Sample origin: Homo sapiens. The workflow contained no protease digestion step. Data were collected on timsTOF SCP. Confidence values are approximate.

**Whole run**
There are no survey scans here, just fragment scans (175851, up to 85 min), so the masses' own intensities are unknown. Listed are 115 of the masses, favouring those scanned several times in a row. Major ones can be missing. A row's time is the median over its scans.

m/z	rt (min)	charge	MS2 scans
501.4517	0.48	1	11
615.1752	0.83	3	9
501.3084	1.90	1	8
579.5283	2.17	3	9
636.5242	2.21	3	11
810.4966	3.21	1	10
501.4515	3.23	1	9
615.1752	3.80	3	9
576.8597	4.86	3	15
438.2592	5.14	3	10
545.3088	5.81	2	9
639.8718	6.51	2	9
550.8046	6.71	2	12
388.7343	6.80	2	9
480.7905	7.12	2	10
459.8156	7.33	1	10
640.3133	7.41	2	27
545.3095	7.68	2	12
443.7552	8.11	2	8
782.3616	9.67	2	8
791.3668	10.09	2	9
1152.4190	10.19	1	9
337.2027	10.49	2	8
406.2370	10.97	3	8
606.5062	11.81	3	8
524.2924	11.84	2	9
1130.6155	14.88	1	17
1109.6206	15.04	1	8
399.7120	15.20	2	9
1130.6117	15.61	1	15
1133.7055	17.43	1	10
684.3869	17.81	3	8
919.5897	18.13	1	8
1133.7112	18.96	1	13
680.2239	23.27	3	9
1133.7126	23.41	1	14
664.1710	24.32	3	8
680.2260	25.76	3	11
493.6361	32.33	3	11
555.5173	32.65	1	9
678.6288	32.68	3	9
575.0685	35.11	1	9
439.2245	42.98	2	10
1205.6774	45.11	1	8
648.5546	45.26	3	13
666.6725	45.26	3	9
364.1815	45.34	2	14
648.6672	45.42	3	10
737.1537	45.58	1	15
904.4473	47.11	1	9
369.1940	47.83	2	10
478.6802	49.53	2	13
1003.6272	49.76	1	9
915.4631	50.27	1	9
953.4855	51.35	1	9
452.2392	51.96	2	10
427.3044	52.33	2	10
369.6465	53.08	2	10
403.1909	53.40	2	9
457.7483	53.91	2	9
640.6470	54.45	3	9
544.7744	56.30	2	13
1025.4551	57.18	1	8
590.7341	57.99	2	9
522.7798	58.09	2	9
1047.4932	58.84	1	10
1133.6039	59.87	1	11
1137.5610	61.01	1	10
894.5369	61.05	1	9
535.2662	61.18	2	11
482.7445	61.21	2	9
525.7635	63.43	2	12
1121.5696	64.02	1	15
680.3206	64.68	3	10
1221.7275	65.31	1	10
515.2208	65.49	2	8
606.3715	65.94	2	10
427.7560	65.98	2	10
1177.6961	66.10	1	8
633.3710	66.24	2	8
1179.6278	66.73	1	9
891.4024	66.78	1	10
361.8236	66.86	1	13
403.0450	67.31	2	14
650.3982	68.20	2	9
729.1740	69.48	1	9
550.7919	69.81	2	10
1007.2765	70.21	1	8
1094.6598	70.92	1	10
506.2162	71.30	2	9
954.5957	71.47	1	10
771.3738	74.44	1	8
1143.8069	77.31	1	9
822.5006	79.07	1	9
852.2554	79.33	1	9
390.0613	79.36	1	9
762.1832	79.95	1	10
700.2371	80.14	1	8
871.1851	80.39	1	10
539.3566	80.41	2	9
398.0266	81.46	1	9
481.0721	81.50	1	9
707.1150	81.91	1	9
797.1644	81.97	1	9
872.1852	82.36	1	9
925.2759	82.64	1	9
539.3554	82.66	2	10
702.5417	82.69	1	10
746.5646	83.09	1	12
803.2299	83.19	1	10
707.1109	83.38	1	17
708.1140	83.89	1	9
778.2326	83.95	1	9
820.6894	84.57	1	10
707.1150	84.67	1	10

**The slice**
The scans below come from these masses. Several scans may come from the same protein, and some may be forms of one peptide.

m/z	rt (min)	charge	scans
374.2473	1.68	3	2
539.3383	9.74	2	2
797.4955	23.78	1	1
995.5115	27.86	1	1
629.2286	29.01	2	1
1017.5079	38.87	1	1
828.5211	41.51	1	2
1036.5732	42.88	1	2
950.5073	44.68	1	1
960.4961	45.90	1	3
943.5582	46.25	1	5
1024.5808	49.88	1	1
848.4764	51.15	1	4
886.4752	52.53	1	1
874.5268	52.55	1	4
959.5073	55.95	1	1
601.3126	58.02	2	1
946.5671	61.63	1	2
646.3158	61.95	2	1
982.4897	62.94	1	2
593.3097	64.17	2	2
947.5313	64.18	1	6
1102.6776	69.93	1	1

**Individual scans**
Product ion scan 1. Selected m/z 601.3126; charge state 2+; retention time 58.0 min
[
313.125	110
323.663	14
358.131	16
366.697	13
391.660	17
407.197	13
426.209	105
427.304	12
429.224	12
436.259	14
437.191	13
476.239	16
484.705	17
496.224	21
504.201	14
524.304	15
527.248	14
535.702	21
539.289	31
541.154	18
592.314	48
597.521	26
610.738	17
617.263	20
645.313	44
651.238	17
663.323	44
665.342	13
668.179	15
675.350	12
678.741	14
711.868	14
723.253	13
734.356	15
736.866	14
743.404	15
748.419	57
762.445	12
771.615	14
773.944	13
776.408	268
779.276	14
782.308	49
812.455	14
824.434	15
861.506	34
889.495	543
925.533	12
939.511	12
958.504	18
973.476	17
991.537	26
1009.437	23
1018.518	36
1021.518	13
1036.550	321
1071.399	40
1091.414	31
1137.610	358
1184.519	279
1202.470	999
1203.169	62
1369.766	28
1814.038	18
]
Peptide candidates: {"RQGSFSLLM(+15.99)F": "confident"}
Source protein: All-trans retinoic acid-induced differentiation factor (ATRAID, Q6UW56)
Interpreted peaks:
[
313.125	110 <y2>
323.663	14 <none>
358.131	16 <none>
366.697	13 <none>
391.660	17 <none>
407.197	13 <none>
426.209	105 <y3>
427.304	12 <none>
429.224	12 <b4>
436.259	14 <none>
437.191	13 <none>
476.239	16 <none>
484.705	17 <none>
496.224	21 <none>
504.201	14 <none>
524.304	15 <none>
527.248	14 <none>
535.702	21 <none>
539.289	31 <y4>
541.154	18 <none>
592.314	48 <parent-18^2>
597.521	26 <none>
610.738	17 <none>
617.263	20 <none>
645.313	44 <b6-18>
651.238	17 <none>
663.323	44 <b6>
665.342	13 <none>
668.179	15 <none>
675.350	12 <none>
678.741	14 <none>
711.868	14 <none>
723.253	13 <none>
734.356	15 <none>
736.866	14 <none>
743.404	15 <none>
748.419	57 <a7>
762.445	12 <none>
771.615	14 <none>
773.944	13 <none>
776.408	268 <b7>
779.276	14 <none>
782.308	49 <none>
812.455	14 <none>
824.434	15 <none>
861.506	34 <a8>
889.495	543 <b8>
925.533	12 <none>
939.511	12 <none>
958.504	18 <none>
973.476	17 <none>
991.537	26 <none>
1009.437	23 <none>
1018.518	36 <b9-18>
1021.518	13 <none>
1036.550	321 <b9>
1071.399	40 <none>
1091.414	31 <none>
1137.610	358 <none>
1184.519	279 <none>
1202.470	999 <none>
1203.169	62 <none>
1369.766	28 <none>
1814.038	18 <none>
]

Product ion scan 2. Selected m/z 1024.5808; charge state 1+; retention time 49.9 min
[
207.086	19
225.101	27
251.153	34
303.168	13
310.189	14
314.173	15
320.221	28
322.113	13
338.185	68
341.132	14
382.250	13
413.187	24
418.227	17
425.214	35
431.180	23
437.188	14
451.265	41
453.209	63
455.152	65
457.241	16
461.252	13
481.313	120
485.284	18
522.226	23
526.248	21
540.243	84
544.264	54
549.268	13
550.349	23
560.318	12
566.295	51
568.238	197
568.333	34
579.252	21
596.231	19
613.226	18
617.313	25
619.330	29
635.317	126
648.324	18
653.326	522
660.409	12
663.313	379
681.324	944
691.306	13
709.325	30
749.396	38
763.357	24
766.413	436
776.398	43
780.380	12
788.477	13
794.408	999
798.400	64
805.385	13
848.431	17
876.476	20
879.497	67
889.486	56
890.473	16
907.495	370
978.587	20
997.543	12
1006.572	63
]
Peptide candidates: {"ILDDSHLLV": "confident"}
Source protein: RNA helicase aquarius (AQR, O60306)
Interpreted peaks:
[
207.086	19 <internal-SH-18>
225.101	27 <internal-SH>
251.153	34 <internal-HL>
303.168	13 <none>
310.189	14 <none>
314.173	15 <none>
320.221	28 <none>
322.113	13 <none>
338.185	68 <internal-SHL>
341.132	14 <none>
382.250	13 <none>
413.187	24 <none>
418.227	17 <none>
425.214	35 <none>
431.180	23 <internal-LDDS>
437.188	14 <none>
451.265	41 <internal-SHLL>
453.209	63 <internal-DSHL>
455.152	65 <internal-DDSH>
457.241	16 <b4>
461.252	13 <none>
481.313	120 <y4>
485.284	18 <none>
522.226	23 <none>
526.248	21 <b5-18>
540.243	84 <none>
544.264	54 <b5>
549.268	13 <none>
550.349	23 <y5-18>
560.318	12 <none>
566.295	51 <none>
568.238	197 <none>
568.333	34 <none>
579.252	21 <none>
596.231	19 <none>
613.226	18 <none>
617.313	25 <none>
619.330	29 <none>
635.317	126 <none>
648.324	18 <none>
653.326	522 <a6>
660.409	12 <none>
663.313	379 <b6-18>
681.324	944 <b6>
691.306	13 <none>
709.325	30 <none>
749.396	38 <none>
763.357	24 <none>
766.413	436 <a7>
776.398	43 <b7-18>
780.380	12 <y7-18>
788.477	13 <none>
794.408	999 <b7>
798.400	64 <y7>
805.385	13 <none>
848.431	17 <none>
876.476	20 <none>
879.497	67 <a8>
889.486	56 <b8-18>
890.473	16 <none>
907.495	370 <b8>
978.587	20 <none>
997.543	12 <none>
1006.572	63 <parent-18>
]

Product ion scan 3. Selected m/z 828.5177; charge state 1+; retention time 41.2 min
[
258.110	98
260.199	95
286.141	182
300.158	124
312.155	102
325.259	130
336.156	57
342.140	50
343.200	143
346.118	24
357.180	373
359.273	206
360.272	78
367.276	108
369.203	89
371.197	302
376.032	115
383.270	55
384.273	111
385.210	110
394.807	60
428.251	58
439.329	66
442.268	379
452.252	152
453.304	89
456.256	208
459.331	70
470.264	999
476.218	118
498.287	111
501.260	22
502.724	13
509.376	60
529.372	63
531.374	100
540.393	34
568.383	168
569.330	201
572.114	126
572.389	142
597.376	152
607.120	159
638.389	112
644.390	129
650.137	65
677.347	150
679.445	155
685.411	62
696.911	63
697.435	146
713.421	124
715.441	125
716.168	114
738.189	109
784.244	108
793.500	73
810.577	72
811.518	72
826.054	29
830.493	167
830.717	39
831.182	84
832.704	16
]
Peptide candidates: {"LADAVVKI": "confident"}
Source protein: MICOS complex subunit MIC10 (MICOS10, Q5TGZ0)
Interpreted peaks:
[
258.110	98 <internal-ADA>
260.199	95 <y2>
286.141	182 <internal-DAV>
300.158	124 <b3>
312.155	102 <none>
325.259	130 <none>
336.156	57 <none>
342.140	50 <none>
343.200	143 <a4>
346.118	24 <none>
357.180	373 <internal-ADAV>
359.273	206 <y3>
360.272	78 <y3 M+1>
367.276	108 <none>
369.203	89 <none>
371.197	302 <b4>
376.032	115 <none>
383.270	55 <none>
384.273	111 <none>
385.210	110 <internal-DAVV>
394.807	60 <none>
428.251	58 <none>
439.329	66 <none>
442.268	379 <a5>
452.252	152 <b5-18>
453.304	89 <none>
456.256	208 <none>
459.331	70 <none>
470.264	999 <b5>
476.218	118 <none>
498.287	111 <none>
501.260	22 <none>
502.724	13 <none>
509.376	60 <none>
529.372	63 <y5>
531.374	100 <none>
540.393	34 <none>
568.383	168 <none>
569.330	201 <b6>
572.114	126 <none>
572.389	142 <none>
597.376	152 <none>
607.120	159 <none>
638.389	112 <none>
644.390	129 <y6>
650.137	65 <none>
677.347	150 <none>
679.445	155 <none>
685.411	62 <none>
696.911	63 <none>
697.435	146 <b7>
713.421	124 <none>
715.441	125 <y7>
716.168	114 <none>
738.189	109 <none>
784.244	108 <none>
793.500	73 <none>
810.577	72 <none>
811.518	72 <parent-17>
826.054	29 <none>
830.493	167 <none>
830.717	39 <none>
831.182	84 <none>
832.704	16 <none>
]

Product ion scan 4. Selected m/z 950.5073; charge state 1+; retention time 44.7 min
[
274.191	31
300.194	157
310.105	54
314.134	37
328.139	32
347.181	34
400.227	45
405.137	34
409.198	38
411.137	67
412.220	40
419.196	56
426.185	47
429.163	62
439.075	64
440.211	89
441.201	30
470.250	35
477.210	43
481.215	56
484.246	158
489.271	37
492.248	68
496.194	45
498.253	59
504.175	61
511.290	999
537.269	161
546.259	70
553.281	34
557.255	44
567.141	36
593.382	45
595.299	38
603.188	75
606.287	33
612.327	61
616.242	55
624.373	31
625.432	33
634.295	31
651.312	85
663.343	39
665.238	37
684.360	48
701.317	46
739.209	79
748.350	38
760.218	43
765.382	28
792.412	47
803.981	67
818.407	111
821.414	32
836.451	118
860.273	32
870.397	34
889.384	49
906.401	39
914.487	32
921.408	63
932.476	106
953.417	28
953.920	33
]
Peptide candidates: {"NPDIPNPAL": "confident"}
Source protein: SWI/SNF-related matrix-associated actin-dependent regulator of chromatin subfamily A member 1 (SMARCA1, P28370)
Interpreted peaks:
[
274.191	31 <none>
300.194	157 <y3>
310.105	54 <none>
314.134	37 <none>
328.139	32 <none>
347.181	34 <none>
400.227	45 <none>
405.137	34 <none>
409.198	38 <none>
411.137	67 <none>
412.220	40 <a4>
419.196	56 <none>
426.185	47 <none>
429.163	62 <none>
439.075	64 <none>
440.211	89 <b4>
441.201	30 <none>
470.250	35 <none>
477.210	43 <none>
481.215	56 <none>
484.246	158 <none>
489.271	37 <none>
492.248	68 <none>
496.194	45 <none>
498.253	59 <none>
504.175	61 <none>
511.290	999 <y5>
537.269	161 <b5>
546.259	70 <none>
553.281	34 <none>
557.255	44 <none>
567.141	36 <none>
593.382	45 <none>
595.299	38 <none>
603.188	75 <none>
606.287	33 <none>
612.327	61 <none>
616.242	55 <none>
624.373	31 <y6>
625.432	33 <none>
634.295	31 <b6-17>
651.312	85 <b6>
663.343	39 <none>
665.238	37 <none>
684.360	48 <none>
701.317	46 <none>
739.209	79 <none>
748.350	38 <none>
760.218	43 <none>
765.382	28 <none>
792.412	47 <none>
803.981	67 <none>
818.407	111 <none>
821.414	32 <none>
836.451	118 <y8>
860.273	32 <none>
870.397	34 <none>
889.384	49 <none>
906.401	39 <none>
914.487	32 <none>
921.408	63 <none>
932.476	106 <parent-18>
953.417	28 <none>
953.920	33 <none>
]

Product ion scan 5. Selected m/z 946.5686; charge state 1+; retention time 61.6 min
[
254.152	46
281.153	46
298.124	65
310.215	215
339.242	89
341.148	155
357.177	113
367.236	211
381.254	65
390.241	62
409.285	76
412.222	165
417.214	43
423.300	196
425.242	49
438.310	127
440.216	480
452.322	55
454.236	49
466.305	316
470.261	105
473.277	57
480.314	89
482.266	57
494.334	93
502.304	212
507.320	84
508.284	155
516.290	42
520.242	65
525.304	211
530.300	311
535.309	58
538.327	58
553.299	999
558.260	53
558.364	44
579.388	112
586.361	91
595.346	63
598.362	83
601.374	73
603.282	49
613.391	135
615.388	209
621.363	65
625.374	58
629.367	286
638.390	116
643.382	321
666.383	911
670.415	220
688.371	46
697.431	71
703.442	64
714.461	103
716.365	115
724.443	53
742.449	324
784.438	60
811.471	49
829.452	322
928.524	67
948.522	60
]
Peptide candidates: {"YIGPVLVSV": "confident"}
Source protein: Unconventional myosin-Ic (MYO1C, O00159)
Interpreted peaks:
[
254.152	46 <none>
281.153	46 <none>
298.124	65 <none>
310.215	215 <none>
339.242	89 <none>
341.148	155 <none>
357.177	113 <none>
367.236	211 <none>
381.254	65 <none>
390.241	62 <none>
409.285	76 <none>
412.222	165 <none>
417.214	43 <none>
423.300	196 <none>
425.242	49 <none>
438.310	127 <none>
440.216	480 <none>
452.322	55 <none>
454.236	49 <none>
466.305	316 <none>
470.261	105 <none>
473.277	57 <none>
480.314	89 <none>
482.266	57 <none>
494.334	93 <none>
502.304	212 <a5>
507.320	84 <none>
508.284	155 <none>
516.290	42 <none>
520.242	65 <none>
525.304	211 <none>
530.300	311 <b5>
535.309	58 <none>
538.327	58 <none>
553.299	999 <none>
558.260	53 <none>
558.364	44 <none>
579.388	112 <none>
586.361	91 <none>
595.346	63 <none>
598.362	83 <none>
601.374	73 <none>
603.282	49 <none>
613.391	135 <y6>
615.388	209 <a6>
621.363	65 <none>
625.374	58 <b6-18>
629.367	286 <none>
638.390	116 <none>
643.382	321 <b6>
666.383	911 <none>
670.415	220 <y7>
688.371	46 <none>
697.431	71 <none>
703.442	64 <none>
714.461	103 <a7>
716.365	115 <none>
724.443	53 <b7-18>
742.449	324 <b7>
784.438	60 <none>
811.471	49 <b8-18>
829.452	322 <none>
928.524	67 <none>
948.522	60 <none>
]

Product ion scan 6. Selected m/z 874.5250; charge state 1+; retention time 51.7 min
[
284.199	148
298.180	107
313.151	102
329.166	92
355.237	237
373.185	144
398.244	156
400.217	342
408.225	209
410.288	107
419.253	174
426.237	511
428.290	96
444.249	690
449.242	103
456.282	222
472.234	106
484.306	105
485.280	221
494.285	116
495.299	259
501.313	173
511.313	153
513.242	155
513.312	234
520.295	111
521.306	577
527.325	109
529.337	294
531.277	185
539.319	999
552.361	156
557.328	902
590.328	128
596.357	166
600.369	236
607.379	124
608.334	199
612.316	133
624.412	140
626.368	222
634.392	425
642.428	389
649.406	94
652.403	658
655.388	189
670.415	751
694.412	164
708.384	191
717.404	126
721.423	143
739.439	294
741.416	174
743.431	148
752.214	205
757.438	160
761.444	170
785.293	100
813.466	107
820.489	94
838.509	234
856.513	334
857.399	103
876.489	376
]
Peptide candidates: {"ILGATTLSV": "confident"}
Source protein: All-trans retinoic acid-induced differentiation factor (ATRAID, Q6UW56)
Interpreted peaks:
[
284.199	148 <b3>
298.180	107 <none>
313.151	102 <none>
329.166	92 <none>
355.237	237 <b4>
373.185	144 <none>
398.244	156 <none>
400.217	342 <none>
408.225	209 <none>
410.288	107 <none>
419.253	174 <y4>
426.237	511 <none>
428.290	96 <a5>
444.249	690 <none>
449.242	103 <none>
456.282	222 <b5>
472.234	106 <none>
484.306	105 <none>
485.280	221 <none>
494.285	116 <none>
495.299	259 <none>
501.313	173 <none>
511.313	153 <none>
513.242	155 <none>
513.312	234 <none>
520.295	111 <y5>
521.306	577 <none>
527.325	109 <none>
529.337	294 <a6>
531.277	185 <none>
539.319	999 <b6-18>
552.361	156 <none>
557.328	902 <b6>
590.328	128 <none>
596.357	166 <none>
600.369	236 <none>
607.379	124 <none>
608.334	199 <none>
612.316	133 <none>
624.412	140 <none>
626.368	222 <none>
634.392	425 <none>
642.428	389 <a7>
649.406	94 <none>
652.403	658 <b7-18>
655.388	189 <none>
670.415	751 <b7>
694.412	164 <none>
708.384	191 <none>
717.404	126 <none>
721.423	143 <none>
739.439	294 <b8-18>
741.416	174 <none>
743.431	148 <y8-18>
752.214	205 <none>
757.438	160 <b8>
761.444	170 <y8>
785.293	100 <none>
813.466	107 <none>
820.489	94 <none>
838.509	234 <none>
856.513	334 <parent-18>
857.399	103 <none>
876.489	376 <none>
]

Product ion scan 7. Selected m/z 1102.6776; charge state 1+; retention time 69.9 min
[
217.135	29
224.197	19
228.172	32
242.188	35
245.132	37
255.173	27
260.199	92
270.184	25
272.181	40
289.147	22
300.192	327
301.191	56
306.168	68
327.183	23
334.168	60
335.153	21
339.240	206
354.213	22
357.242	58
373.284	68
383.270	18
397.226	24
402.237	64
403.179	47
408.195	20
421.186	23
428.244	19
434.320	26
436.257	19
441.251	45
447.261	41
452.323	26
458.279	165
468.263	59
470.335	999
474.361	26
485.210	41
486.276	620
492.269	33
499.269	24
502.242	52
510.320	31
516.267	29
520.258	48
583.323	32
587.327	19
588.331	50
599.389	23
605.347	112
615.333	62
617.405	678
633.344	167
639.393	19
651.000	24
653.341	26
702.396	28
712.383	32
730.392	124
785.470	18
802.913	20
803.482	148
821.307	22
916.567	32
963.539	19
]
Peptide candidates: {"SVIWFPLKI": "confident"}
Source protein: Proteinase-activated receptor 2 (F2RL1, P55085)
Interpreted peaks:
[
217.135	29 <internal-FP-28>
224.197	19 <none>
228.172	32 <none>
242.188	35 <y2-18>
245.132	37 <internal-FP>
255.173	27 <none>
260.199	92 <y2>
270.184	25 <none>
272.181	40 <none>
289.147	22 <none>
300.192	327 <b3>
301.191	56 <b3 M+1>
306.168	68 <none>
327.183	23 <none>
334.168	60 <none>
335.153	21 <none>
339.240	206 <internal-PLK>
354.213	22 <none>
357.242	58 <none>
373.284	68 <y3>
383.270	18 <none>
397.226	24 <none>
402.237	64 <none>
403.179	47 <none>
408.195	20 <none>
421.186	23 <none>
428.244	19 <none>
434.320	26 <none>
436.257	19 <none>
441.251	45 <none>
447.261	41 <none>
452.323	26 <y4-18>
458.279	165 <a4>
468.263	59 <b4-18>
470.335	999 <y4>
474.361	26 <none>
485.210	41 <none>
486.276	620 <b4>
492.269	33 <none>
499.269	24 <none>
502.242	52 <none>
510.320	31 <none>
516.267	29 <none>
520.258	48 <none>
583.323	32 <none>
587.327	19 <none>
588.331	50 <none>
599.389	23 <none>
605.347	112 <a5>
615.333	62 <b5-18>
617.405	678 <y5>
633.344	167 <b5>
639.393	19 <none>
651.000	24 <none>
653.341	26 <none>
702.396	28 <a6>
712.383	32 <b6-18>
730.392	124 <b6>
785.470	18 <none>
802.913	20 <none>
803.482	148 <y6>
821.307	22 <none>
916.567	32 <y7>
963.539	19 <none>
]

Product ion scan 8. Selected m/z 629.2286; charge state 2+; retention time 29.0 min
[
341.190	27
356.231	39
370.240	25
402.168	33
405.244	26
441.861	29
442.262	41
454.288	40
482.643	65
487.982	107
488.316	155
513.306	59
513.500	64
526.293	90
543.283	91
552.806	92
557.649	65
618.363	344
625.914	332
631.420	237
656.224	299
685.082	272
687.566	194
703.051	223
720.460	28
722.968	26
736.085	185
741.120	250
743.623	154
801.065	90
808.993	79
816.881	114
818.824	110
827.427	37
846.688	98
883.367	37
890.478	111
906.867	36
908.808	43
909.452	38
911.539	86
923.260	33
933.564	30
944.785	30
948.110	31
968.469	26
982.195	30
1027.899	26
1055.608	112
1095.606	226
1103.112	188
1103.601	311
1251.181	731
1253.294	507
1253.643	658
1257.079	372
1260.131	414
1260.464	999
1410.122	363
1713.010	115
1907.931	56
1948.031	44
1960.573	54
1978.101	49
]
Peptide candidates: none found

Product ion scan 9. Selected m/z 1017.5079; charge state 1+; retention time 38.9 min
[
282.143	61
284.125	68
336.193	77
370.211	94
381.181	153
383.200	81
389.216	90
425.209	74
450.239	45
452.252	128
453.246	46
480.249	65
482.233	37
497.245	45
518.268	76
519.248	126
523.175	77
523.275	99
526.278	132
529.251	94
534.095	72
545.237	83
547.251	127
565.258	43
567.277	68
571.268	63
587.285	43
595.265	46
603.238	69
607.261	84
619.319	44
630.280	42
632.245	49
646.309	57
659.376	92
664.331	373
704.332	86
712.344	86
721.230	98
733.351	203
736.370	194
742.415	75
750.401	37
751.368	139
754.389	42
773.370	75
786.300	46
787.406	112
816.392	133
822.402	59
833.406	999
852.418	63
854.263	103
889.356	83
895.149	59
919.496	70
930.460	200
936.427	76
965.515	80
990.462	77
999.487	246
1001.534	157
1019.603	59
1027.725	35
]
Peptide candidates: {"SPPPADVSTF": "confident"}
Source protein: Ran GTPase-activating protein 1 (RANGAP1, P46060)
Interpreted peaks:
[
282.143	61 <b3>
284.125	68 <internal-PAD>
336.193	77 <none>
370.211	94 <none>
381.181	153 <internal-PPAD>
383.200	81 <internal-PADV>
389.216	90 <none>
425.209	74 <none>
450.239	45 <b5>
452.252	128 <none>
453.246	46 <y4>
480.249	65 <internal-PPADV>
482.233	37 <none>
497.245	45 <none>
518.268	76 <none>
519.248	126 <none>
523.175	77 <none>
523.275	99 <none>
526.278	132 <none>
529.251	94 <none>
534.095	72 <none>
545.237	83 <none>
547.251	127 <b6-18>
565.258	43 <b6>
567.277	68 <internal-PPADVS>
571.268	63 <internal-PADVST>
587.285	43 <none>
595.265	46 <none>
603.238	69 <none>
607.261	84 <none>
619.319	44 <none>
630.280	42 <none>
632.245	49 <none>
646.309	57 <b7-18>
659.376	92 <none>
664.331	373 <b7>
704.332	86 <none>
712.344	86 <none>
721.230	98 <none>
733.351	203 <b8-18>
736.370	194 <y7>
742.415	75 <none>
750.401	37 <none>
751.368	139 <b8>
754.389	42 <none>
773.370	75 <none>
786.300	46 <none>
787.406	112 <none>
816.392	133 <none>
822.402	59 <none>
833.406	999 <y8>
852.418	63 <b9>
854.263	103 <none>
889.356	83 <none>
895.149	59 <none>
919.496	70 <none>
930.460	200 <y9>
936.427	76 <none>
965.515	80 <none>
990.462	77 <none>
999.487	246 <parent-18>
1001.534	157 <none>
1019.603	59 <none>
1027.725	35 <none>
]

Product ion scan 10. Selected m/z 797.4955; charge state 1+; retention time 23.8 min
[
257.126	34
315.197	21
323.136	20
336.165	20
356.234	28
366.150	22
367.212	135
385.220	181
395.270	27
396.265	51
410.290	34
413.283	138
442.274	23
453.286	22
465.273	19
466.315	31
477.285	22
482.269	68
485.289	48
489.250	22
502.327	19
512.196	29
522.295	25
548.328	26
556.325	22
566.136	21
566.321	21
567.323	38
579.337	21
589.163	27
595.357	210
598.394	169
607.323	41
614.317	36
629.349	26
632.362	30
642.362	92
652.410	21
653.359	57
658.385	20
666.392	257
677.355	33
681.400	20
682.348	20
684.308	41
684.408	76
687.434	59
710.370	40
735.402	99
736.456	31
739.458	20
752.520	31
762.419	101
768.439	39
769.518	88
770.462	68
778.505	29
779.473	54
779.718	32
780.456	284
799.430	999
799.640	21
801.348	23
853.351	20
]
Peptide candidates: {"AQGKPLAL": "probable"}
Source protein: Ran GTPase-activating protein 1 (RANGAP1, P46060)
Interpreted peaks:
[
257.126	34 <b3>
315.197	21 <none>
323.136	20 <none>
336.165	20 <none>
356.234	28 <none>
366.150	22 <none>
367.212	135 <b4-18>
385.220	181 <b4>
395.270	27 <y4-18>
396.265	51 <internal-GKPL>
410.290	34 <none>
413.283	138 <y4>
442.274	23 <none>
453.286	22 <none>
465.273	19 <none>
466.315	31 <none>
477.285	22 <none>
482.269	68 <b5>
485.289	48 <none>
489.250	22 <none>
502.327	19 <none>
512.196	29 <none>
522.295	25 <none>
548.328	26 <none>
556.325	22 <none>
566.136	21 <none>
566.321	21 <none>
567.323	38 <none>
579.337	21 <none>
589.163	27 <none>
595.357	210 <b6>
598.394	169 <y6>
607.323	41 <none>
614.317	36 <none>
629.349	26 <none>
632.362	30 <none>
642.362	92 <none>
652.410	21 <none>
653.359	57 <none>
658.385	20 <none>
666.392	257 <b7>
677.355	33 <none>
681.400	20 <none>
682.348	20 <none>
684.308	41 <none>
684.408	76 <none>
687.434	59 <none>
710.370	40 <none>
735.402	99 <none>
736.456	31 <none>
739.458	20 <none>
752.520	31 <none>
762.419	101 <none>
768.439	39 <none>
769.518	88 <none>
770.462	68 <none>
778.505	29 <none>
779.473	54 <parent-18>
779.718	32 <none>
780.456	284 <parent-17>
799.430	999 <none>
799.640	21 <none>
801.348	23 <none>
853.351	20 <none>
]

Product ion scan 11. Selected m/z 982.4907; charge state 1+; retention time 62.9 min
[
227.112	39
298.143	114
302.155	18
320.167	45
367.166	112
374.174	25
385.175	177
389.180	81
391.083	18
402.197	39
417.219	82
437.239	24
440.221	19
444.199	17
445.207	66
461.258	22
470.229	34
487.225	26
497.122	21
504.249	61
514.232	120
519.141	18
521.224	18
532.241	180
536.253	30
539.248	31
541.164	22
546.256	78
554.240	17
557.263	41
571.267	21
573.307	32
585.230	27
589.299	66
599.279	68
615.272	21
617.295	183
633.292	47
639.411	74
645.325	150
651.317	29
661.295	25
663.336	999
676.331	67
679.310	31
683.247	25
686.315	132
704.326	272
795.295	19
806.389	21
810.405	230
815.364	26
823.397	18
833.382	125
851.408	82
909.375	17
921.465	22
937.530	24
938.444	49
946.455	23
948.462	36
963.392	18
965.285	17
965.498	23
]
Peptide candidates: {"TAFPEASFL": "confident"}
Source protein: E3 ubiquitin-protein ligase TRIM8 (TRIM8, Q9BZR9)
Interpreted peaks:
[
227.112	39 <none>
298.143	114 <internal-PEA>
302.155	18 <none>
320.167	45 <none>
367.166	112 <none>
374.174	25 <internal-FPE>
385.175	177 <internal-PEAS>
389.180	81 <none>
391.083	18 <none>
402.197	39 <none>
417.219	82 <b4>
437.239	24 <y4>
440.221	19 <none>
444.199	17 <none>
445.207	66 <internal-AFPE>
461.258	22 <none>
470.229	34 <none>
487.225	26 <none>
497.122	21 <none>
504.249	61 <none>
514.232	120 <none>
519.141	18 <none>
521.224	18 <none>
532.241	180 <internal-PEASF>
536.253	30 <none>
539.248	31 <none>
541.164	22 <none>
546.256	78 <b5>
554.240	17 <none>
557.263	41 <none>
571.267	21 <none>
573.307	32 <none>
585.230	27 <none>
589.299	66 <a6>
599.279	68 <b6-18>
615.272	21 <none>
617.295	183 <b6>
633.292	47 <none>
639.411	74 <none>
645.325	150 <y6-18>
651.317	29 <none>
661.295	25 <none>
663.336	999 <y6>
676.331	67 <a7>
679.310	31 <none>
683.247	25 <none>
686.315	132 <b7-18>
704.326	272 <b7>
795.295	19 <none>
806.389	21 <none>
810.405	230 <y7>
815.364	26 <none>
823.397	18 <none>
833.382	125 <b8-18>
851.408	82 <none>
909.375	17 <none>
921.465	22 <none>
937.530	24 <none>
938.444	49 <none>
946.455	23 <none>
948.462	36 <none>
963.392	18 <none>
965.285	17 <none>
965.498	23 <none>
]

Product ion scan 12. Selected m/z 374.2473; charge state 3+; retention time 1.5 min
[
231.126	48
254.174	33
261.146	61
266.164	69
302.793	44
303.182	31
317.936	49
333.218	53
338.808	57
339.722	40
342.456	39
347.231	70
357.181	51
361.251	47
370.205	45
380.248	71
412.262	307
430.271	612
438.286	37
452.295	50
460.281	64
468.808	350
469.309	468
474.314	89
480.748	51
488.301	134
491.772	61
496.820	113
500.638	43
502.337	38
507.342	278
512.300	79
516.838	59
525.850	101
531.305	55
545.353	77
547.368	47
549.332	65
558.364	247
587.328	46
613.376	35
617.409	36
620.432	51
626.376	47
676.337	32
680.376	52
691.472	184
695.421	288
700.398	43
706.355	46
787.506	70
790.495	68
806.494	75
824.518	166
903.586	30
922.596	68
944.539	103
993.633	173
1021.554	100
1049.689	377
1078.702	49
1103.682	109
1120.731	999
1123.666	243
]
Peptide candidates: {"ALIKHKPSVK": "confident"}
Source protein: T-complex protein 1 subunit zeta (CCT6A, P40227)
Interpreted peaks:
[
231.126	48 <none>
254.174	33 <none>
261.146	61 <none>
266.164	69 <none>
302.793	44 <none>
303.182	31 <none>
317.936	49 <none>
333.218	53 <y3>
338.808	57 <none>
339.722	40 <none>
342.456	39 <none>
347.231	70 <none>
357.181	51 <none>
361.251	47 <none>
370.205	45 <none>
380.248	71 <none>
412.262	307 <y7^2>
430.271	612 <y4>
438.286	37 <b8^2>
452.295	50 <none>
460.281	64 <y8-17^2>
468.808	350 <y8^2>
469.309	468 <none>
474.314	89 <none>
480.748	51 <none>
488.301	134 <none>
491.772	61 <none>
496.820	113 <none>
500.638	43 <none>
502.337	38 <none>
507.342	278 <internal-IKHK>
512.300	79 <none>
516.838	59 <y9-17^2>
525.850	101 <none>
531.305	55 <none>
545.353	77 <b5-18>
547.368	47 <none>
549.332	65 <none>
558.364	247 <y5>
587.328	46 <none>
613.376	35 <none>
617.409	36 <none>
620.432	51 <none>
626.376	47 <none>
676.337	32 <none>
680.376	52 <none>
691.472	184 <b6>
695.421	288 <y6>
700.398	43 <none>
706.355	46 <none>
787.506	70 <none>
790.495	68 <none>
806.494	75 <y7-17>
824.518	166 <none>
903.586	30 <none>
922.596	68 <none>
944.539	103 <none>
993.633	173 <none>
1021.554	100 <none>
1049.689	377 <y9>
1078.702	49 <none>
1103.682	109 <none>
1120.731	999 <parent>
1123.666	243 <none>
]

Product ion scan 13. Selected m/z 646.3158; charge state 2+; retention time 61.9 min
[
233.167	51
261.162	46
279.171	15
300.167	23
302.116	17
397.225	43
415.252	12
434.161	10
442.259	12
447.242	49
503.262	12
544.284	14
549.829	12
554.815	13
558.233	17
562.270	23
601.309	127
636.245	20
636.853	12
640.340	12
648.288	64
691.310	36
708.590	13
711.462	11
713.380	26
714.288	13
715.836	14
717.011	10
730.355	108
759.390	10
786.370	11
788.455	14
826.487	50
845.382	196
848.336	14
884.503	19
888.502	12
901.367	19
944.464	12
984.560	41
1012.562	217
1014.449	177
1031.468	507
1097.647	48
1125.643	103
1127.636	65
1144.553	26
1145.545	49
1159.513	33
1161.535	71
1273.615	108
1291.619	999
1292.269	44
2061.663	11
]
Peptide candidates: {"FLWDEGFHQL": "confident"}
Source protein: Mannosyl-oligosaccharide glucosidase (MOGS, Q13724)
Interpreted peaks:
[
233.167	51 <a2>
261.162	46 <b2>
279.171	15 <none>
300.167	23 <none>
302.116	17 <none>
397.225	43 <y3>
415.252	12 <none>
434.161	10 <none>
442.259	12 <none>
447.242	49 <b3>
503.262	12 <none>
544.284	14 <y4>
549.829	12 <none>
554.815	13 <none>
558.233	17 <none>
562.270	23 <b4>
601.309	127 <y5>
636.245	20 <none>
636.853	12 <none>
640.340	12 <none>
648.288	64 <none>
691.310	36 <b5>
708.590	13 <none>
711.462	11 <none>
713.380	26 <none>
714.288	13 <none>
715.836	14 <none>
717.011	10 <none>
730.355	108 <y6>
759.390	10 <none>
786.370	11 <none>
788.455	14 <none>
826.487	50 <none>
845.382	196 <y7>
848.336	14 <none>
884.503	19 <none>
888.502	12 <none>
901.367	19 <none>
944.464	12 <none>
984.560	41 <none>
1012.562	217 <none>
1014.449	177 <b8-18>
1031.468	507 <y8>
1097.647	48 <none>
1125.643	103 <none>
1127.636	65 <none>
1144.553	26 <y9>
1145.545	49 <none>
1159.513	33 <none>
1161.535	71 <none>
1273.615	108 <none>
1291.619	999 <parent>
1292.269	44 <none>
2061.663	11 <none>
]

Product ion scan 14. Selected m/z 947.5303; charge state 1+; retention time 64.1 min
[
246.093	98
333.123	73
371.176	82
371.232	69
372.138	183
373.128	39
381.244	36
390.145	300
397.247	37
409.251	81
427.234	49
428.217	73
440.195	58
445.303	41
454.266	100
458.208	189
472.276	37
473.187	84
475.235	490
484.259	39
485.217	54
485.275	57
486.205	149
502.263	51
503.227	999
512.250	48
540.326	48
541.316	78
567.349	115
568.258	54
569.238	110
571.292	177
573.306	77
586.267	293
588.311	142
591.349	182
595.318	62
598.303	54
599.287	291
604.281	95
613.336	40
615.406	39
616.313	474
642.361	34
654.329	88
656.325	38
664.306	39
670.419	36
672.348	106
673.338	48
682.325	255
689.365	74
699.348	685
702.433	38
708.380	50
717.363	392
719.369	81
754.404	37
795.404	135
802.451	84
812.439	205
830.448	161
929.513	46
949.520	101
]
Peptide candidates: {"NMSGLITIV": "confident"}
Source protein: Store-operated calcium entry-associated regulatory factor (SARAF, Q96BY9)
Interpreted peaks:
[
246.093	98 <b2>
333.123	73 <b3>
371.176	82 <none>
371.232	69 <internal-SGLI>
372.138	183 <b4-18>
373.128	39 <none>
381.244	36 <none>
390.145	300 <b4>
397.247	37 <none>
409.251	81 <none>
427.234	49 <none>
428.217	73 <none>
440.195	58 <none>
445.303	41 <y4>
454.266	100 <none>
458.208	189 <none>
472.276	37 <none>
473.187	84 <none>
475.235	490 <a5>
484.259	39 <none>
485.217	54 <b5-18>
485.275	57 <none>
486.205	149 <b5-17>
502.263	51 <none>
503.227	999 <b5>
512.250	48 <none>
540.326	48 <none>
541.316	78 <none>
567.349	115 <none>
568.258	54 <none>
569.238	110 <none>
571.292	177 <none>
573.306	77 <none>
586.267	293 <none>
588.311	142 <a6>
591.349	182 <none>
595.318	62 <none>
598.303	54 <b6-18>
599.287	291 <b6-17>
604.281	95 <none>
613.336	40 <none>
615.406	39 <y6>
616.313	474 <b6>
642.361	34 <none>
654.329	88 <none>
656.325	38 <none>
664.306	39 <none>
670.419	36 <none>
672.348	106 <none>
673.338	48 <none>
682.325	255 <none>
689.365	74 <a7>
699.348	685 <b7-18>
702.433	38 <y7>
708.380	50 <none>
717.363	392 <b7>
719.369	81 <none>
754.404	37 <none>
795.404	135 <none>
802.451	84 <a8>
812.439	205 <b8-18>
830.448	161 <b8>
929.513	46 <parent-18>
949.520	101 <none>
]

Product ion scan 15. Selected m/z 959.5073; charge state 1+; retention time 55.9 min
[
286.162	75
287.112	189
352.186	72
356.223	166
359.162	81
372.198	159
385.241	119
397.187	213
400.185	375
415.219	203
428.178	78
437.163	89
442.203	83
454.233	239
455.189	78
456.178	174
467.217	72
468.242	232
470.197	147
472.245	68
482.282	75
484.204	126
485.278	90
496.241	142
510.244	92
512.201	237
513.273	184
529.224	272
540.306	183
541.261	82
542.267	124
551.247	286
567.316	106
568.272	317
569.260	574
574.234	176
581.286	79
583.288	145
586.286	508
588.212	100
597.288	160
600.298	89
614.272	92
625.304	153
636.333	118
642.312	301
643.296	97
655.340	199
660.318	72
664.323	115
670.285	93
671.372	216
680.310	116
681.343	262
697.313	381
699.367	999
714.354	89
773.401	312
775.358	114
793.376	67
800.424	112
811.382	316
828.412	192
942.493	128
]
Peptide candidates: {"SVIDGNLEL": "confident"}
Source protein: Notch-regulated ankyrin repeat-containing protein (NRARP, Q7Z6K4)
Interpreted peaks:
[
286.162	75 <none>
287.112	189 <none>
352.186	72 <none>
356.223	166 <y3-18>
359.162	81 <none>
372.198	159 <none>
385.241	119 <none>
397.187	213 <none>
400.185	375 <internal-IDGN>
415.219	203 <b4>
428.178	78 <none>
437.163	89 <none>
442.203	83 <none>
454.233	239 <b5-18>
455.189	78 <none>
456.178	174 <none>
467.217	72 <none>
468.242	232 <none>
470.197	147 <none>
472.245	68 <b5>
482.282	75 <none>
484.204	126 <none>
485.278	90 <none>
496.241	142 <none>
510.244	92 <none>
512.201	237 <none>
513.273	184 <none>
529.224	272 <none>
540.306	183 <none>
541.261	82 <none>
542.267	124 <none>
551.247	286 <none>
567.316	106 <none>
568.272	317 <b6-18>
569.260	574 <b6-17>
574.234	176 <none>
581.286	79 <none>
583.288	145 <none>
586.286	508 <b6>
588.212	100 <none>
597.288	160 <none>
600.298	89 <none>
614.272	92 <none>
625.304	153 <none>
636.333	118 <none>
642.312	301 <y6-18>
643.296	97 <y6-17>
655.340	199 <none>
660.318	72 <y6>
664.323	115 <none>
670.285	93 <none>
671.372	216 <a7>
680.310	116 <none>
681.343	262 <b7-18>
697.313	381 <none>
699.367	999 <b7>
714.354	89 <none>
773.401	312 <y7>
775.358	114 <none>
793.376	67 <none>
800.424	112 <a8>
811.382	316 <b8-17>
828.412	192 <b8>
942.493	128 <parent-17>
]

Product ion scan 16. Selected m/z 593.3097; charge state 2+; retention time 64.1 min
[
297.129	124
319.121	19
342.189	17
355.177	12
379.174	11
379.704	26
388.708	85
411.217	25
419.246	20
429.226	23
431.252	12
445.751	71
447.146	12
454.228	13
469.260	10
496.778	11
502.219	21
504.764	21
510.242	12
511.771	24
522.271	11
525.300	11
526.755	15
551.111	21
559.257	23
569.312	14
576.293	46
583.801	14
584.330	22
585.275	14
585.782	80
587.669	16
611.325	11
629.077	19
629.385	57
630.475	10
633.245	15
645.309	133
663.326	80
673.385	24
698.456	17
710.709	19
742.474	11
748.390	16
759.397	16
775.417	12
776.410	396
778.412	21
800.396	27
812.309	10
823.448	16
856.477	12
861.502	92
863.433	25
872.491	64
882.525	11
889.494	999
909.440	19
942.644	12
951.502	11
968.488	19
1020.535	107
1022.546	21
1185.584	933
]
Against scan 1, this peptide measures about 16.01 Da lighter. Recurring here: scan 1's b4, b6, b7 and b8. Shifted by that mass: that scan's b9 to 1020.535.
Peptide candidates: {"RQGSFSLLMF": "confident"}
Source protein: All-trans retinoic acid-induced differentiation factor (ATRAID, Q6UW56)
Interpreted peaks:
[
297.129	124 <y2>
319.121	19 <none>
342.189	17 <b3>
355.177	12 <none>
379.174	11 <none>
379.704	26 <b7-18^2>
388.708	85 <b7^2>
411.217	25 <b4-18>
419.246	20 <none>
429.226	23 <b4>
431.252	12 <none>
445.751	71 <none>
447.146	12 <none>
454.228	13 <none>
469.260	10 <none>
496.778	11 <none>
502.219	21 <none>
504.764	21 <none>
510.242	12 <none>
511.771	24 <none>
522.271	11 <none>
525.300	11 <none>
526.755	15 <none>
551.111	21 <none>
559.257	23 <none>
569.312	14 <none>
576.293	46 <b5>
583.801	14 <none>
584.330	22 <none>
585.275	14 <none>
585.782	80 <none>
587.669	16 <none>
611.325	11 <none>
629.077	19 <none>
629.385	57 <none>
630.475	10 <none>
633.245	15 <none>
645.309	133 <b6-18>
663.326	80 <b6>
673.385	24 <none>
698.456	17 <none>
710.709	19 <none>
742.474	11 <none>
748.390	16 <none>
759.397	16 <none>
775.417	12 <none>
776.410	396 <b7>
778.412	21 <none>
800.396	27 <none>
812.309	10 <none>
823.448	16 <none>
856.477	12 <none>
861.502	92 <a8>
863.433	25 <none>
872.491	64 <none>
882.525	11 <none>
889.494	999 <b8>
909.440	19 <none>
942.644	12 <none>
951.502	11 <none>
968.488	19 <none>
1020.535	107 <b9>
1022.546	21 <none>
1185.584	933 <none>
]

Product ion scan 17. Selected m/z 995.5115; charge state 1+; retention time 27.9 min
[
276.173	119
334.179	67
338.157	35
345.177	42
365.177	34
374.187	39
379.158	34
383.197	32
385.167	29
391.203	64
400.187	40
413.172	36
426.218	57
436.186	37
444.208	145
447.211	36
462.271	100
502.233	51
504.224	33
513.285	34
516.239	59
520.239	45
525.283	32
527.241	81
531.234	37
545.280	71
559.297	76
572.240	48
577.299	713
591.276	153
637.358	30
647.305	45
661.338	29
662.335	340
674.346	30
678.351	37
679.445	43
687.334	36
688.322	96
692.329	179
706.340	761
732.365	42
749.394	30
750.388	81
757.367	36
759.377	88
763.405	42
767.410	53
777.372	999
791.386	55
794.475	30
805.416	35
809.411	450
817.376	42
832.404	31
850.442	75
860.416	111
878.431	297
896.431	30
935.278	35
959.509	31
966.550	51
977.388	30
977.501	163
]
Peptide candidates: {"SVFKDEATV": "confident"}
Source protein: Ran GTPase-activating protein 1 (RANGAP1, P46060)
Interpreted peaks:
[
276.173	119 <internal-FK>
334.179	67 <b3>
338.157	35 <none>
345.177	42 <none>
365.177	34 <none>
374.187	39 <none>
379.158	34 <none>
383.197	32 <none>
385.167	29 <none>
391.203	64 <internal-FKD>
400.187	40 <none>
413.172	36 <none>
426.218	57 <none>
436.186	37 <none>
444.208	145 <internal-KDEA>
447.211	36 <none>
462.271	100 <b4>
502.233	51 <none>
504.224	33 <none>
513.285	34 <none>
516.239	59 <y5-18>
520.239	45 <internal-FKDE>
525.283	32 <none>
527.241	81 <none>
531.234	37 <none>
545.280	71 <none>
559.297	76 <b5-18>
572.240	48 <none>
577.299	713 <b5>
591.276	153 <none>
637.358	30 <none>
647.305	45 <none>
661.338	29 <none>
662.335	340 <y6>
674.346	30 <none>
678.351	37 <a6>
679.445	43 <none>
687.334	36 <none>
688.322	96 <b6-18>
692.329	179 <none>
706.340	761 <b6>
732.365	42 <none>
749.394	30 <a7>
750.388	81 <none>
757.367	36 <none>
759.377	88 <b7-18>
763.405	42 <none>
767.410	53 <none>
777.372	999 <b7>
791.386	55 <y7-18>
794.475	30 <none>
805.416	35 <none>
809.411	450 <y7>
817.376	42 <none>
832.404	31 <none>
850.442	75 <a8>
860.416	111 <b8-18>
878.431	297 <b8>
896.431	30 <none>
935.278	35 <none>
959.509	31 <none>
966.550	51 <none>
977.388	30 <none>
977.501	163 <parent-18>
]

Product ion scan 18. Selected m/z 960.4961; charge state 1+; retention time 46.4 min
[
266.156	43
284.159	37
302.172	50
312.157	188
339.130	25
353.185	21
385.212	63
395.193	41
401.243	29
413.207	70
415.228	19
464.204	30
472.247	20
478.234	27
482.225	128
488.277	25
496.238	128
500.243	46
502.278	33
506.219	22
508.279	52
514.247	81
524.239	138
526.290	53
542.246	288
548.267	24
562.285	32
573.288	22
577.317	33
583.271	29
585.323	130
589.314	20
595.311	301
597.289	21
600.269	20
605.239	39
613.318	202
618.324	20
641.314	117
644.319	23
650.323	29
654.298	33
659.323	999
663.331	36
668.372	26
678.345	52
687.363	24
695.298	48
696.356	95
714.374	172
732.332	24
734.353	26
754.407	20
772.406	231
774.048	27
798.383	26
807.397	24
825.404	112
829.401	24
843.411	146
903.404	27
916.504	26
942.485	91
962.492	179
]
Peptide candidates: {"STLPDVTEV": "confident"}
Source protein: RNA helicase aquarius (AQR, O60306)
Interpreted peaks:
[
266.156	43 <none>
284.159	37 <none>
302.172	50 <b3>
312.157	188 <internal-PDV>
339.130	25 <none>
353.185	21 <none>
385.212	63 <none>
395.193	41 <none>
401.243	29 <none>
413.207	70 <internal-PDVT>
415.228	19 <none>
464.204	30 <none>
472.247	20 <none>
478.234	27 <none>
482.225	128 <none>
488.277	25 <none>
496.238	128 <b5-18>
500.243	46 <none>
502.278	33 <none>
506.219	22 <none>
508.279	52 <none>
514.247	81 <b5>
524.239	138 <none>
526.290	53 <none>
542.246	288 <internal-PDVTE>
548.267	24 <none>
562.285	32 <none>
573.288	22 <none>
577.317	33 <none>
583.271	29 <none>
585.323	130 <a6>
589.314	20 <none>
595.311	301 <b6-18>
597.289	21 <none>
600.269	20 <none>
605.239	39 <none>
613.318	202 <b6>
618.324	20 <none>
641.314	117 <y6-18>
644.319	23 <none>
650.323	29 <none>
654.298	33 <none>
659.323	999 <y6>
663.331	36 <none>
668.372	26 <none>
678.345	52 <none>
687.363	24 <none>
695.298	48 <none>
696.356	95 <b7-18>
714.374	172 <b7>
732.332	24 <none>
734.353	26 <none>
754.407	20 <y7-18>
772.406	231 <y7>
774.048	27 <none>
798.383	26 <none>
807.397	24 <none>
825.404	112 <b8-18>
829.401	24 <none>
843.411	146 <b8>
903.404	27 <none>
916.504	26 <none>
942.485	91 <parent-18>
962.492	179 <none>
]

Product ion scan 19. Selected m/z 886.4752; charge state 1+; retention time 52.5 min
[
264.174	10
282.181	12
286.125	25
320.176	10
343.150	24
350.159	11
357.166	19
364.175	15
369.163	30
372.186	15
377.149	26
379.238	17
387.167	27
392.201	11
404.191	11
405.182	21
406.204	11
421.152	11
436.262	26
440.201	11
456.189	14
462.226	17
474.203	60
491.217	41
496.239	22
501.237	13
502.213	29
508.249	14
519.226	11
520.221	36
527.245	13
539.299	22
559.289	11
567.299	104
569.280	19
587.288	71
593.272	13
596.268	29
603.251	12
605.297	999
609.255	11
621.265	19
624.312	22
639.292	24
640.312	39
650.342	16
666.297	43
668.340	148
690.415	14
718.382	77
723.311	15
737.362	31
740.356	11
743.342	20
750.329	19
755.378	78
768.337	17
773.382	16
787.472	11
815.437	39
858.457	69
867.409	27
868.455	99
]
Peptide candidates: {"APLPGMTSL": "confident"}
Source protein: Nuclear transcription factor Y subunit gamma (NFYC, Q13952)
Interpreted peaks:
[
264.174	10 <none>
282.181	12 <b3>
286.125	25 <internal-PGM>
320.176	10 <y3>
343.150	24 <none>
350.159	11 <none>
357.166	19 <none>
364.175	15 <none>
369.163	30 <none>
372.186	15 <none>
377.149	26 <internal-GMTS>
379.238	17 <b4>
387.167	27 <internal-PGMT>
392.201	11 <none>
404.191	11 <none>
405.182	21 <none>
406.204	11 <none>
421.152	11 <none>
436.262	26 <b5>
440.201	11 <none>
456.189	14 <none>
462.226	17 <none>
474.203	60 <internal-PGMTS>
491.217	41 <none>
496.239	22 <none>
501.237	13 <none>
502.213	29 <none>
508.249	14 <y5>
519.226	11 <none>
520.221	36 <none>
527.245	13 <none>
539.299	22 <a6>
559.289	11 <none>
567.299	104 <b6>
569.280	19 <none>
587.288	71 <y6-18>
593.272	13 <none>
596.268	29 <none>
603.251	12 <none>
605.297	999 <y6>
609.255	11 <none>
621.265	19 <none>
624.312	22 <none>
639.292	24 <none>
640.312	39 <none>
650.342	16 <b7-18>
666.297	43 <none>
668.340	148 <b7>
690.415	14 <none>
718.382	77 <y7>
723.311	15 <none>
737.362	31 <b8-18>
740.356	11 <none>
743.342	20 <none>
750.329	19 <none>
755.378	78 <b8>
768.337	17 <none>
773.382	16 <none>
787.472	11 <none>
815.437	39 <y8>
858.457	69 <none>
867.409	27 <none>
868.455	99 <parent-18>
]

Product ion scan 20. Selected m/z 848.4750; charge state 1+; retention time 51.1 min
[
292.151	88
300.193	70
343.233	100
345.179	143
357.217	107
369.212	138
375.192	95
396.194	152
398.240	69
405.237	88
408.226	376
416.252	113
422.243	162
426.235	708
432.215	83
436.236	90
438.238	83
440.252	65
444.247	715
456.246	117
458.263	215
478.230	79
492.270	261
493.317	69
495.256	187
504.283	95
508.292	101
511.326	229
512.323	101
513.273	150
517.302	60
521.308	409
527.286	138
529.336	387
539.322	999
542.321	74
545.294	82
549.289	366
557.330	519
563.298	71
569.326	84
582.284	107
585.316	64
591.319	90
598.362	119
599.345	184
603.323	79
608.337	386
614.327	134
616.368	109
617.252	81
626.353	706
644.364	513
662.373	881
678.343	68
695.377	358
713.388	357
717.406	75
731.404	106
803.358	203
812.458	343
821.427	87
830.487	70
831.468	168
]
Peptide candidates: {"SVLGSLSSV": "confident"}
Source protein: Nuclear pore complex protein Nup50 (NUP50, Q9UKX7)
Interpreted peaks:
[
292.151	88 <y3>
300.193	70 <b3>
343.233	100 <none>
345.179	143 <internal-GSLS>
357.217	107 <b4>
369.212	138 <none>
375.192	95 <internal-SLSS>
396.194	152 <none>
398.240	69 <none>
405.237	88 <y4>
408.226	376 <none>
416.252	113 <a5>
422.243	162 <none>
426.235	708 <b5-18>
432.215	83 <none>
436.236	90 <none>
438.238	83 <none>
440.252	65 <none>
444.247	715 <b5>
456.246	117 <none>
458.263	215 <none>
478.230	79 <none>
492.270	261 <y5>
493.317	69 <none>
495.256	187 <none>
504.283	95 <none>
508.292	101 <none>
511.326	229 <none>
512.323	101 <none>
513.273	150 <none>
517.302	60 <none>
521.308	409 <none>
527.286	138 <none>
529.336	387 <a6>
539.322	999 <b6-18>
542.321	74 <none>
545.294	82 <none>
549.289	366 <y6>
557.330	519 <b6>
563.298	71 <none>
569.326	84 <none>
582.284	107 <none>
585.316	64 <none>
591.319	90 <none>
598.362	119 <none>
599.345	184 <none>
603.323	79 <none>
608.337	386 <none>
614.327	134 <none>
616.368	109 <a7>
617.252	81 <none>
626.353	706 <b7-18>
644.364	513 <b7>
662.373	881 <y7>
678.343	68 <none>
695.377	358 <none>
713.388	357 <b8-18>
717.406	75 <none>
731.404	106 <b8>
803.358	203 <none>
812.458	343 <none>
821.427	87 <none>
830.487	70 <none>
831.468	168 <none>
]

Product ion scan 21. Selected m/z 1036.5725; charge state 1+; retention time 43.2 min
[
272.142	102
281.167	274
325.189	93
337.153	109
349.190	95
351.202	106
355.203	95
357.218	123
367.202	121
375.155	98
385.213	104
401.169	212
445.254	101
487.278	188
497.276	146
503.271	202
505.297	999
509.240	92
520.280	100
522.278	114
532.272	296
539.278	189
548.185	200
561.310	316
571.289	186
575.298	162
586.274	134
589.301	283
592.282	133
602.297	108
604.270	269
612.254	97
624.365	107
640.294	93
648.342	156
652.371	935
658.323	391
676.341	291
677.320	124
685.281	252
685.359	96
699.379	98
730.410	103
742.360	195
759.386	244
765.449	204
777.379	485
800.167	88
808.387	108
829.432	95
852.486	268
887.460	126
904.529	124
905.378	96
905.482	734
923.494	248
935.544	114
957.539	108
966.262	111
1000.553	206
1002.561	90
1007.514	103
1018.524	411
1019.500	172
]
Peptide candidates: {"SPSLFGSTKL": "confident"}
Source protein: Nuclear pore complex protein Nup50 (NUP50, Q9UKX7)
Interpreted peaks:
[
272.142	102 <none>
281.167	274 <none>
325.189	93 <none>
337.153	109 <none>
349.190	95 <none>
351.202	106 <none>
355.203	95 <none>
357.218	123 <a4>
367.202	121 <none>
375.155	98 <none>
385.213	104 <b4>
401.169	212 <none>
445.254	101 <none>
487.278	188 <y5-18>
497.276	146 <none>
503.271	202 <none>
505.297	999 <y5>
509.240	92 <none>
520.280	100 <none>
522.278	114 <none>
532.272	296 <b5>
539.278	189 <none>
548.185	200 <none>
561.310	316 <a6>
571.289	186 <b6-18>
575.298	162 <none>
586.274	134 <none>
589.301	283 <b6>
592.282	133 <none>
602.297	108 <none>
604.270	269 <none>
612.254	97 <none>
624.365	107 <none>
640.294	93 <none>
648.342	156 <a7>
652.371	935 <y6>
658.323	391 <b7-18>
676.341	291 <b7>
677.320	124 <none>
685.281	252 <none>
685.359	96 <none>
699.379	98 <none>
730.410	103 <none>
742.360	195 <none>
759.386	244 <b8-18>
765.449	204 <y7>
777.379	485 <b8>
800.167	88 <none>
808.387	108 <none>
829.432	95 <none>
852.486	268 <y8>
887.460	126 <b9-18>
904.529	124 <none>
905.378	96 <none>
905.482	734 <b9>
923.494	248 <none>
935.544	114 <none>
957.539	108 <none>
966.262	111 <none>
1000.553	206 <none>
1002.561	90 <none>
1007.514	103 <none>
1018.524	411 <parent-18>
1019.500	172 <none>
]

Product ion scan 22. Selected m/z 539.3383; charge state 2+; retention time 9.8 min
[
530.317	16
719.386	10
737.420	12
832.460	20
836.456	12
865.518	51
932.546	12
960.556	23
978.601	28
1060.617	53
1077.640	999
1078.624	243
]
Peptide candidates: {"VIKEKSVFK": "probable"}
Source protein: SWI/SNF-related matrix-associated actin-dependent regulator of chromatin subfamily A member 1 (SMARCA1, P28370)
Interpreted peaks:
[
530.317	16 <parent-18^2>
719.386	10 <y6-18>
737.420	12 <y6>
832.460	20 <none>
836.456	12 <none>
865.518	51 <y7>
932.546	12 <none>
960.556	23 <y8-18>
978.601	28 <y8>
1060.617	53 <none>
1077.640	999 <none>
1078.624	243 <none>
]

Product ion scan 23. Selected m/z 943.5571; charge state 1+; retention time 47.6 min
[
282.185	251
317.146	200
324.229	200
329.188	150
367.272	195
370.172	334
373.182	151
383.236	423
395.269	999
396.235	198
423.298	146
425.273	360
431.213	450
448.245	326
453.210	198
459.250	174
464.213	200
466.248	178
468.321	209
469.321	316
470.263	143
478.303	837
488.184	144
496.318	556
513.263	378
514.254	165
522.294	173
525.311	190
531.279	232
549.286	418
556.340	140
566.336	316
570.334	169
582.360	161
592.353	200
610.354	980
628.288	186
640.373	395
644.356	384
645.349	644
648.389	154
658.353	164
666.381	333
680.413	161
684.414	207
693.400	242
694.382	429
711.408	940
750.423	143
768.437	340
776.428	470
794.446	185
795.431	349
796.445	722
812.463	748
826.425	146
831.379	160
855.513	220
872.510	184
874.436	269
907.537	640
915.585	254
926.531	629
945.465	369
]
Peptide candidates: {"APILTNTTL": "confident"}
Source protein: Syndetin (VPS50, Q96JG6)
Interpreted peaks:
[
282.185	251 <b3>
317.146	200 <internal-TNT>
324.229	200 <internal-PIL>
329.188	150 <internal-LTN>
367.272	195 <a4>
370.172	334 <none>
373.182	151 <none>
383.236	423 <none>
395.269	999 <b4>
396.235	198 <none>
423.298	146 <none>
425.273	360 <internal-PILT>
431.213	450 <y4-17>
448.245	326 <y4>
453.210	198 <none>
459.250	174 <none>
464.213	200 <none>
466.248	178 <none>
468.321	209 <a5>
469.321	316 <none>
470.263	143 <none>
478.303	837 <b5-18>
488.184	144 <none>
496.318	556 <b5>
513.263	378 <none>
514.254	165 <none>
522.294	173 <none>
525.311	190 <none>
531.279	232 <y5-18>
549.286	418 <y5>
556.340	140 <none>
566.336	316 <none>
570.334	169 <none>
582.360	161 <a6>
592.353	200 <b6-18>
610.354	980 <b6>
628.288	186 <none>
640.373	395 <internal-PILTNT>
644.356	384 <y6-18>
645.349	644 <y6-17>
648.389	154 <none>
658.353	164 <none>
666.381	333 <none>
680.413	161 <none>
684.414	207 <none>
693.400	242 <b7-18>
694.382	429 <b7-17>
711.408	940 <b7>
750.423	143 <none>
768.437	340 <none>
776.428	470 <none>
794.446	185 <b8-18>
795.431	349 <b8-17>
796.445	722 <none>
812.463	748 <b8>
826.425	146 <none>
831.379	160 <none>
855.513	220 <none>
872.510	184 <y8>
874.436	269 <none>
907.537	640 <none>
915.585	254 <none>
926.531	629 <parent-17>
945.465	369 <none>
]

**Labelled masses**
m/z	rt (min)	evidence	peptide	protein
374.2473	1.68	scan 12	ALIKHKPSVK	CCT6A
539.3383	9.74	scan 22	VIKEKSVFK	SMARCA1
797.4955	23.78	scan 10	AQGKPLAL	RANGAP1
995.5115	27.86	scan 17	SVFKDEATV	RANGAP1
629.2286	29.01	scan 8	unlabelled	-
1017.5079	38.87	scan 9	SPPPADVSTF	RANGAP1
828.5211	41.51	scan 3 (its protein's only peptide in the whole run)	LADAVVKI	MICOS10 (rests on one peptide)
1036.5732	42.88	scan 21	SPSLFGSTKL	NUP50
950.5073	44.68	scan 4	NPDIPNPAL	SMARCA1
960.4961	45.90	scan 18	STLPDVTEV	AQR
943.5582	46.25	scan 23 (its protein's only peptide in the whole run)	APILTNTTL	VPS50 (rests on one peptide)
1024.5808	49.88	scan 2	ILDDSHLLV	AQR
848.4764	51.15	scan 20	SVLGSLSSV	NUP50
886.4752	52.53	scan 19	APLPGMTSL	NFYC
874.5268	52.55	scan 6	ILGATTLSV	ATRAID
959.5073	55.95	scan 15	SVIDGNLEL	NRARP
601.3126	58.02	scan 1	RQGSFSLLM(+15.99)F	ATRAID
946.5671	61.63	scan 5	YIGPVLVSV	MYO1C
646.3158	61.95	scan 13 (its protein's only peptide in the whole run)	FLWDEGFHQL	MOGS (rests on one peptide)
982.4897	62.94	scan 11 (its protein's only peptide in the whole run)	TAFPEASFL	TRIM8 (rests on one peptide)
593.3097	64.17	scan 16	RQGSFSLLMF	ATRAID
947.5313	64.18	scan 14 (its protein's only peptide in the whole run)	NMSGLITIV	SARAF (rests on one peptide)
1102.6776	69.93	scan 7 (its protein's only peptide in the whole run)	SVIWFPLKI	F2RL1 (rests on one peptide)

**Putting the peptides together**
- Scans 1, 6 and 16: 2 peptides of All-trans retinoic acid-induced differentiation factor (ATRAID, Q6UW56). These scans cover residues 194-203 and 206-214 of its 229 residues.
- Scans 2 and 18: 2 peptides of RNA helicase aquarius (AQR, O60306). These scans cover residues 273-281 and 956-964 of its 1485 residues.
- Scans 4 and 22: 2 peptides of SWI/SNF-related matrix-associated actin-dependent regulator of chromatin subfamily A member 1 (SMARCA1, P28370). These scans cover residues 293-301 and 806-814 of its 1042 residues.
- Scans 9, 10 and 17: 3 peptides of Ran GTPase-activating protein 1 (RANGAP1, P46060). These scans cover residues 175-182, 428-437 and 478-486 of its 587 residues.
- Scans 20 and 21: 2 peptides of Nuclear pore complex protein Nup50 (NUP50, Q9UKX7). These scans cover residues 221-230 and 280-288 of its 468 residues.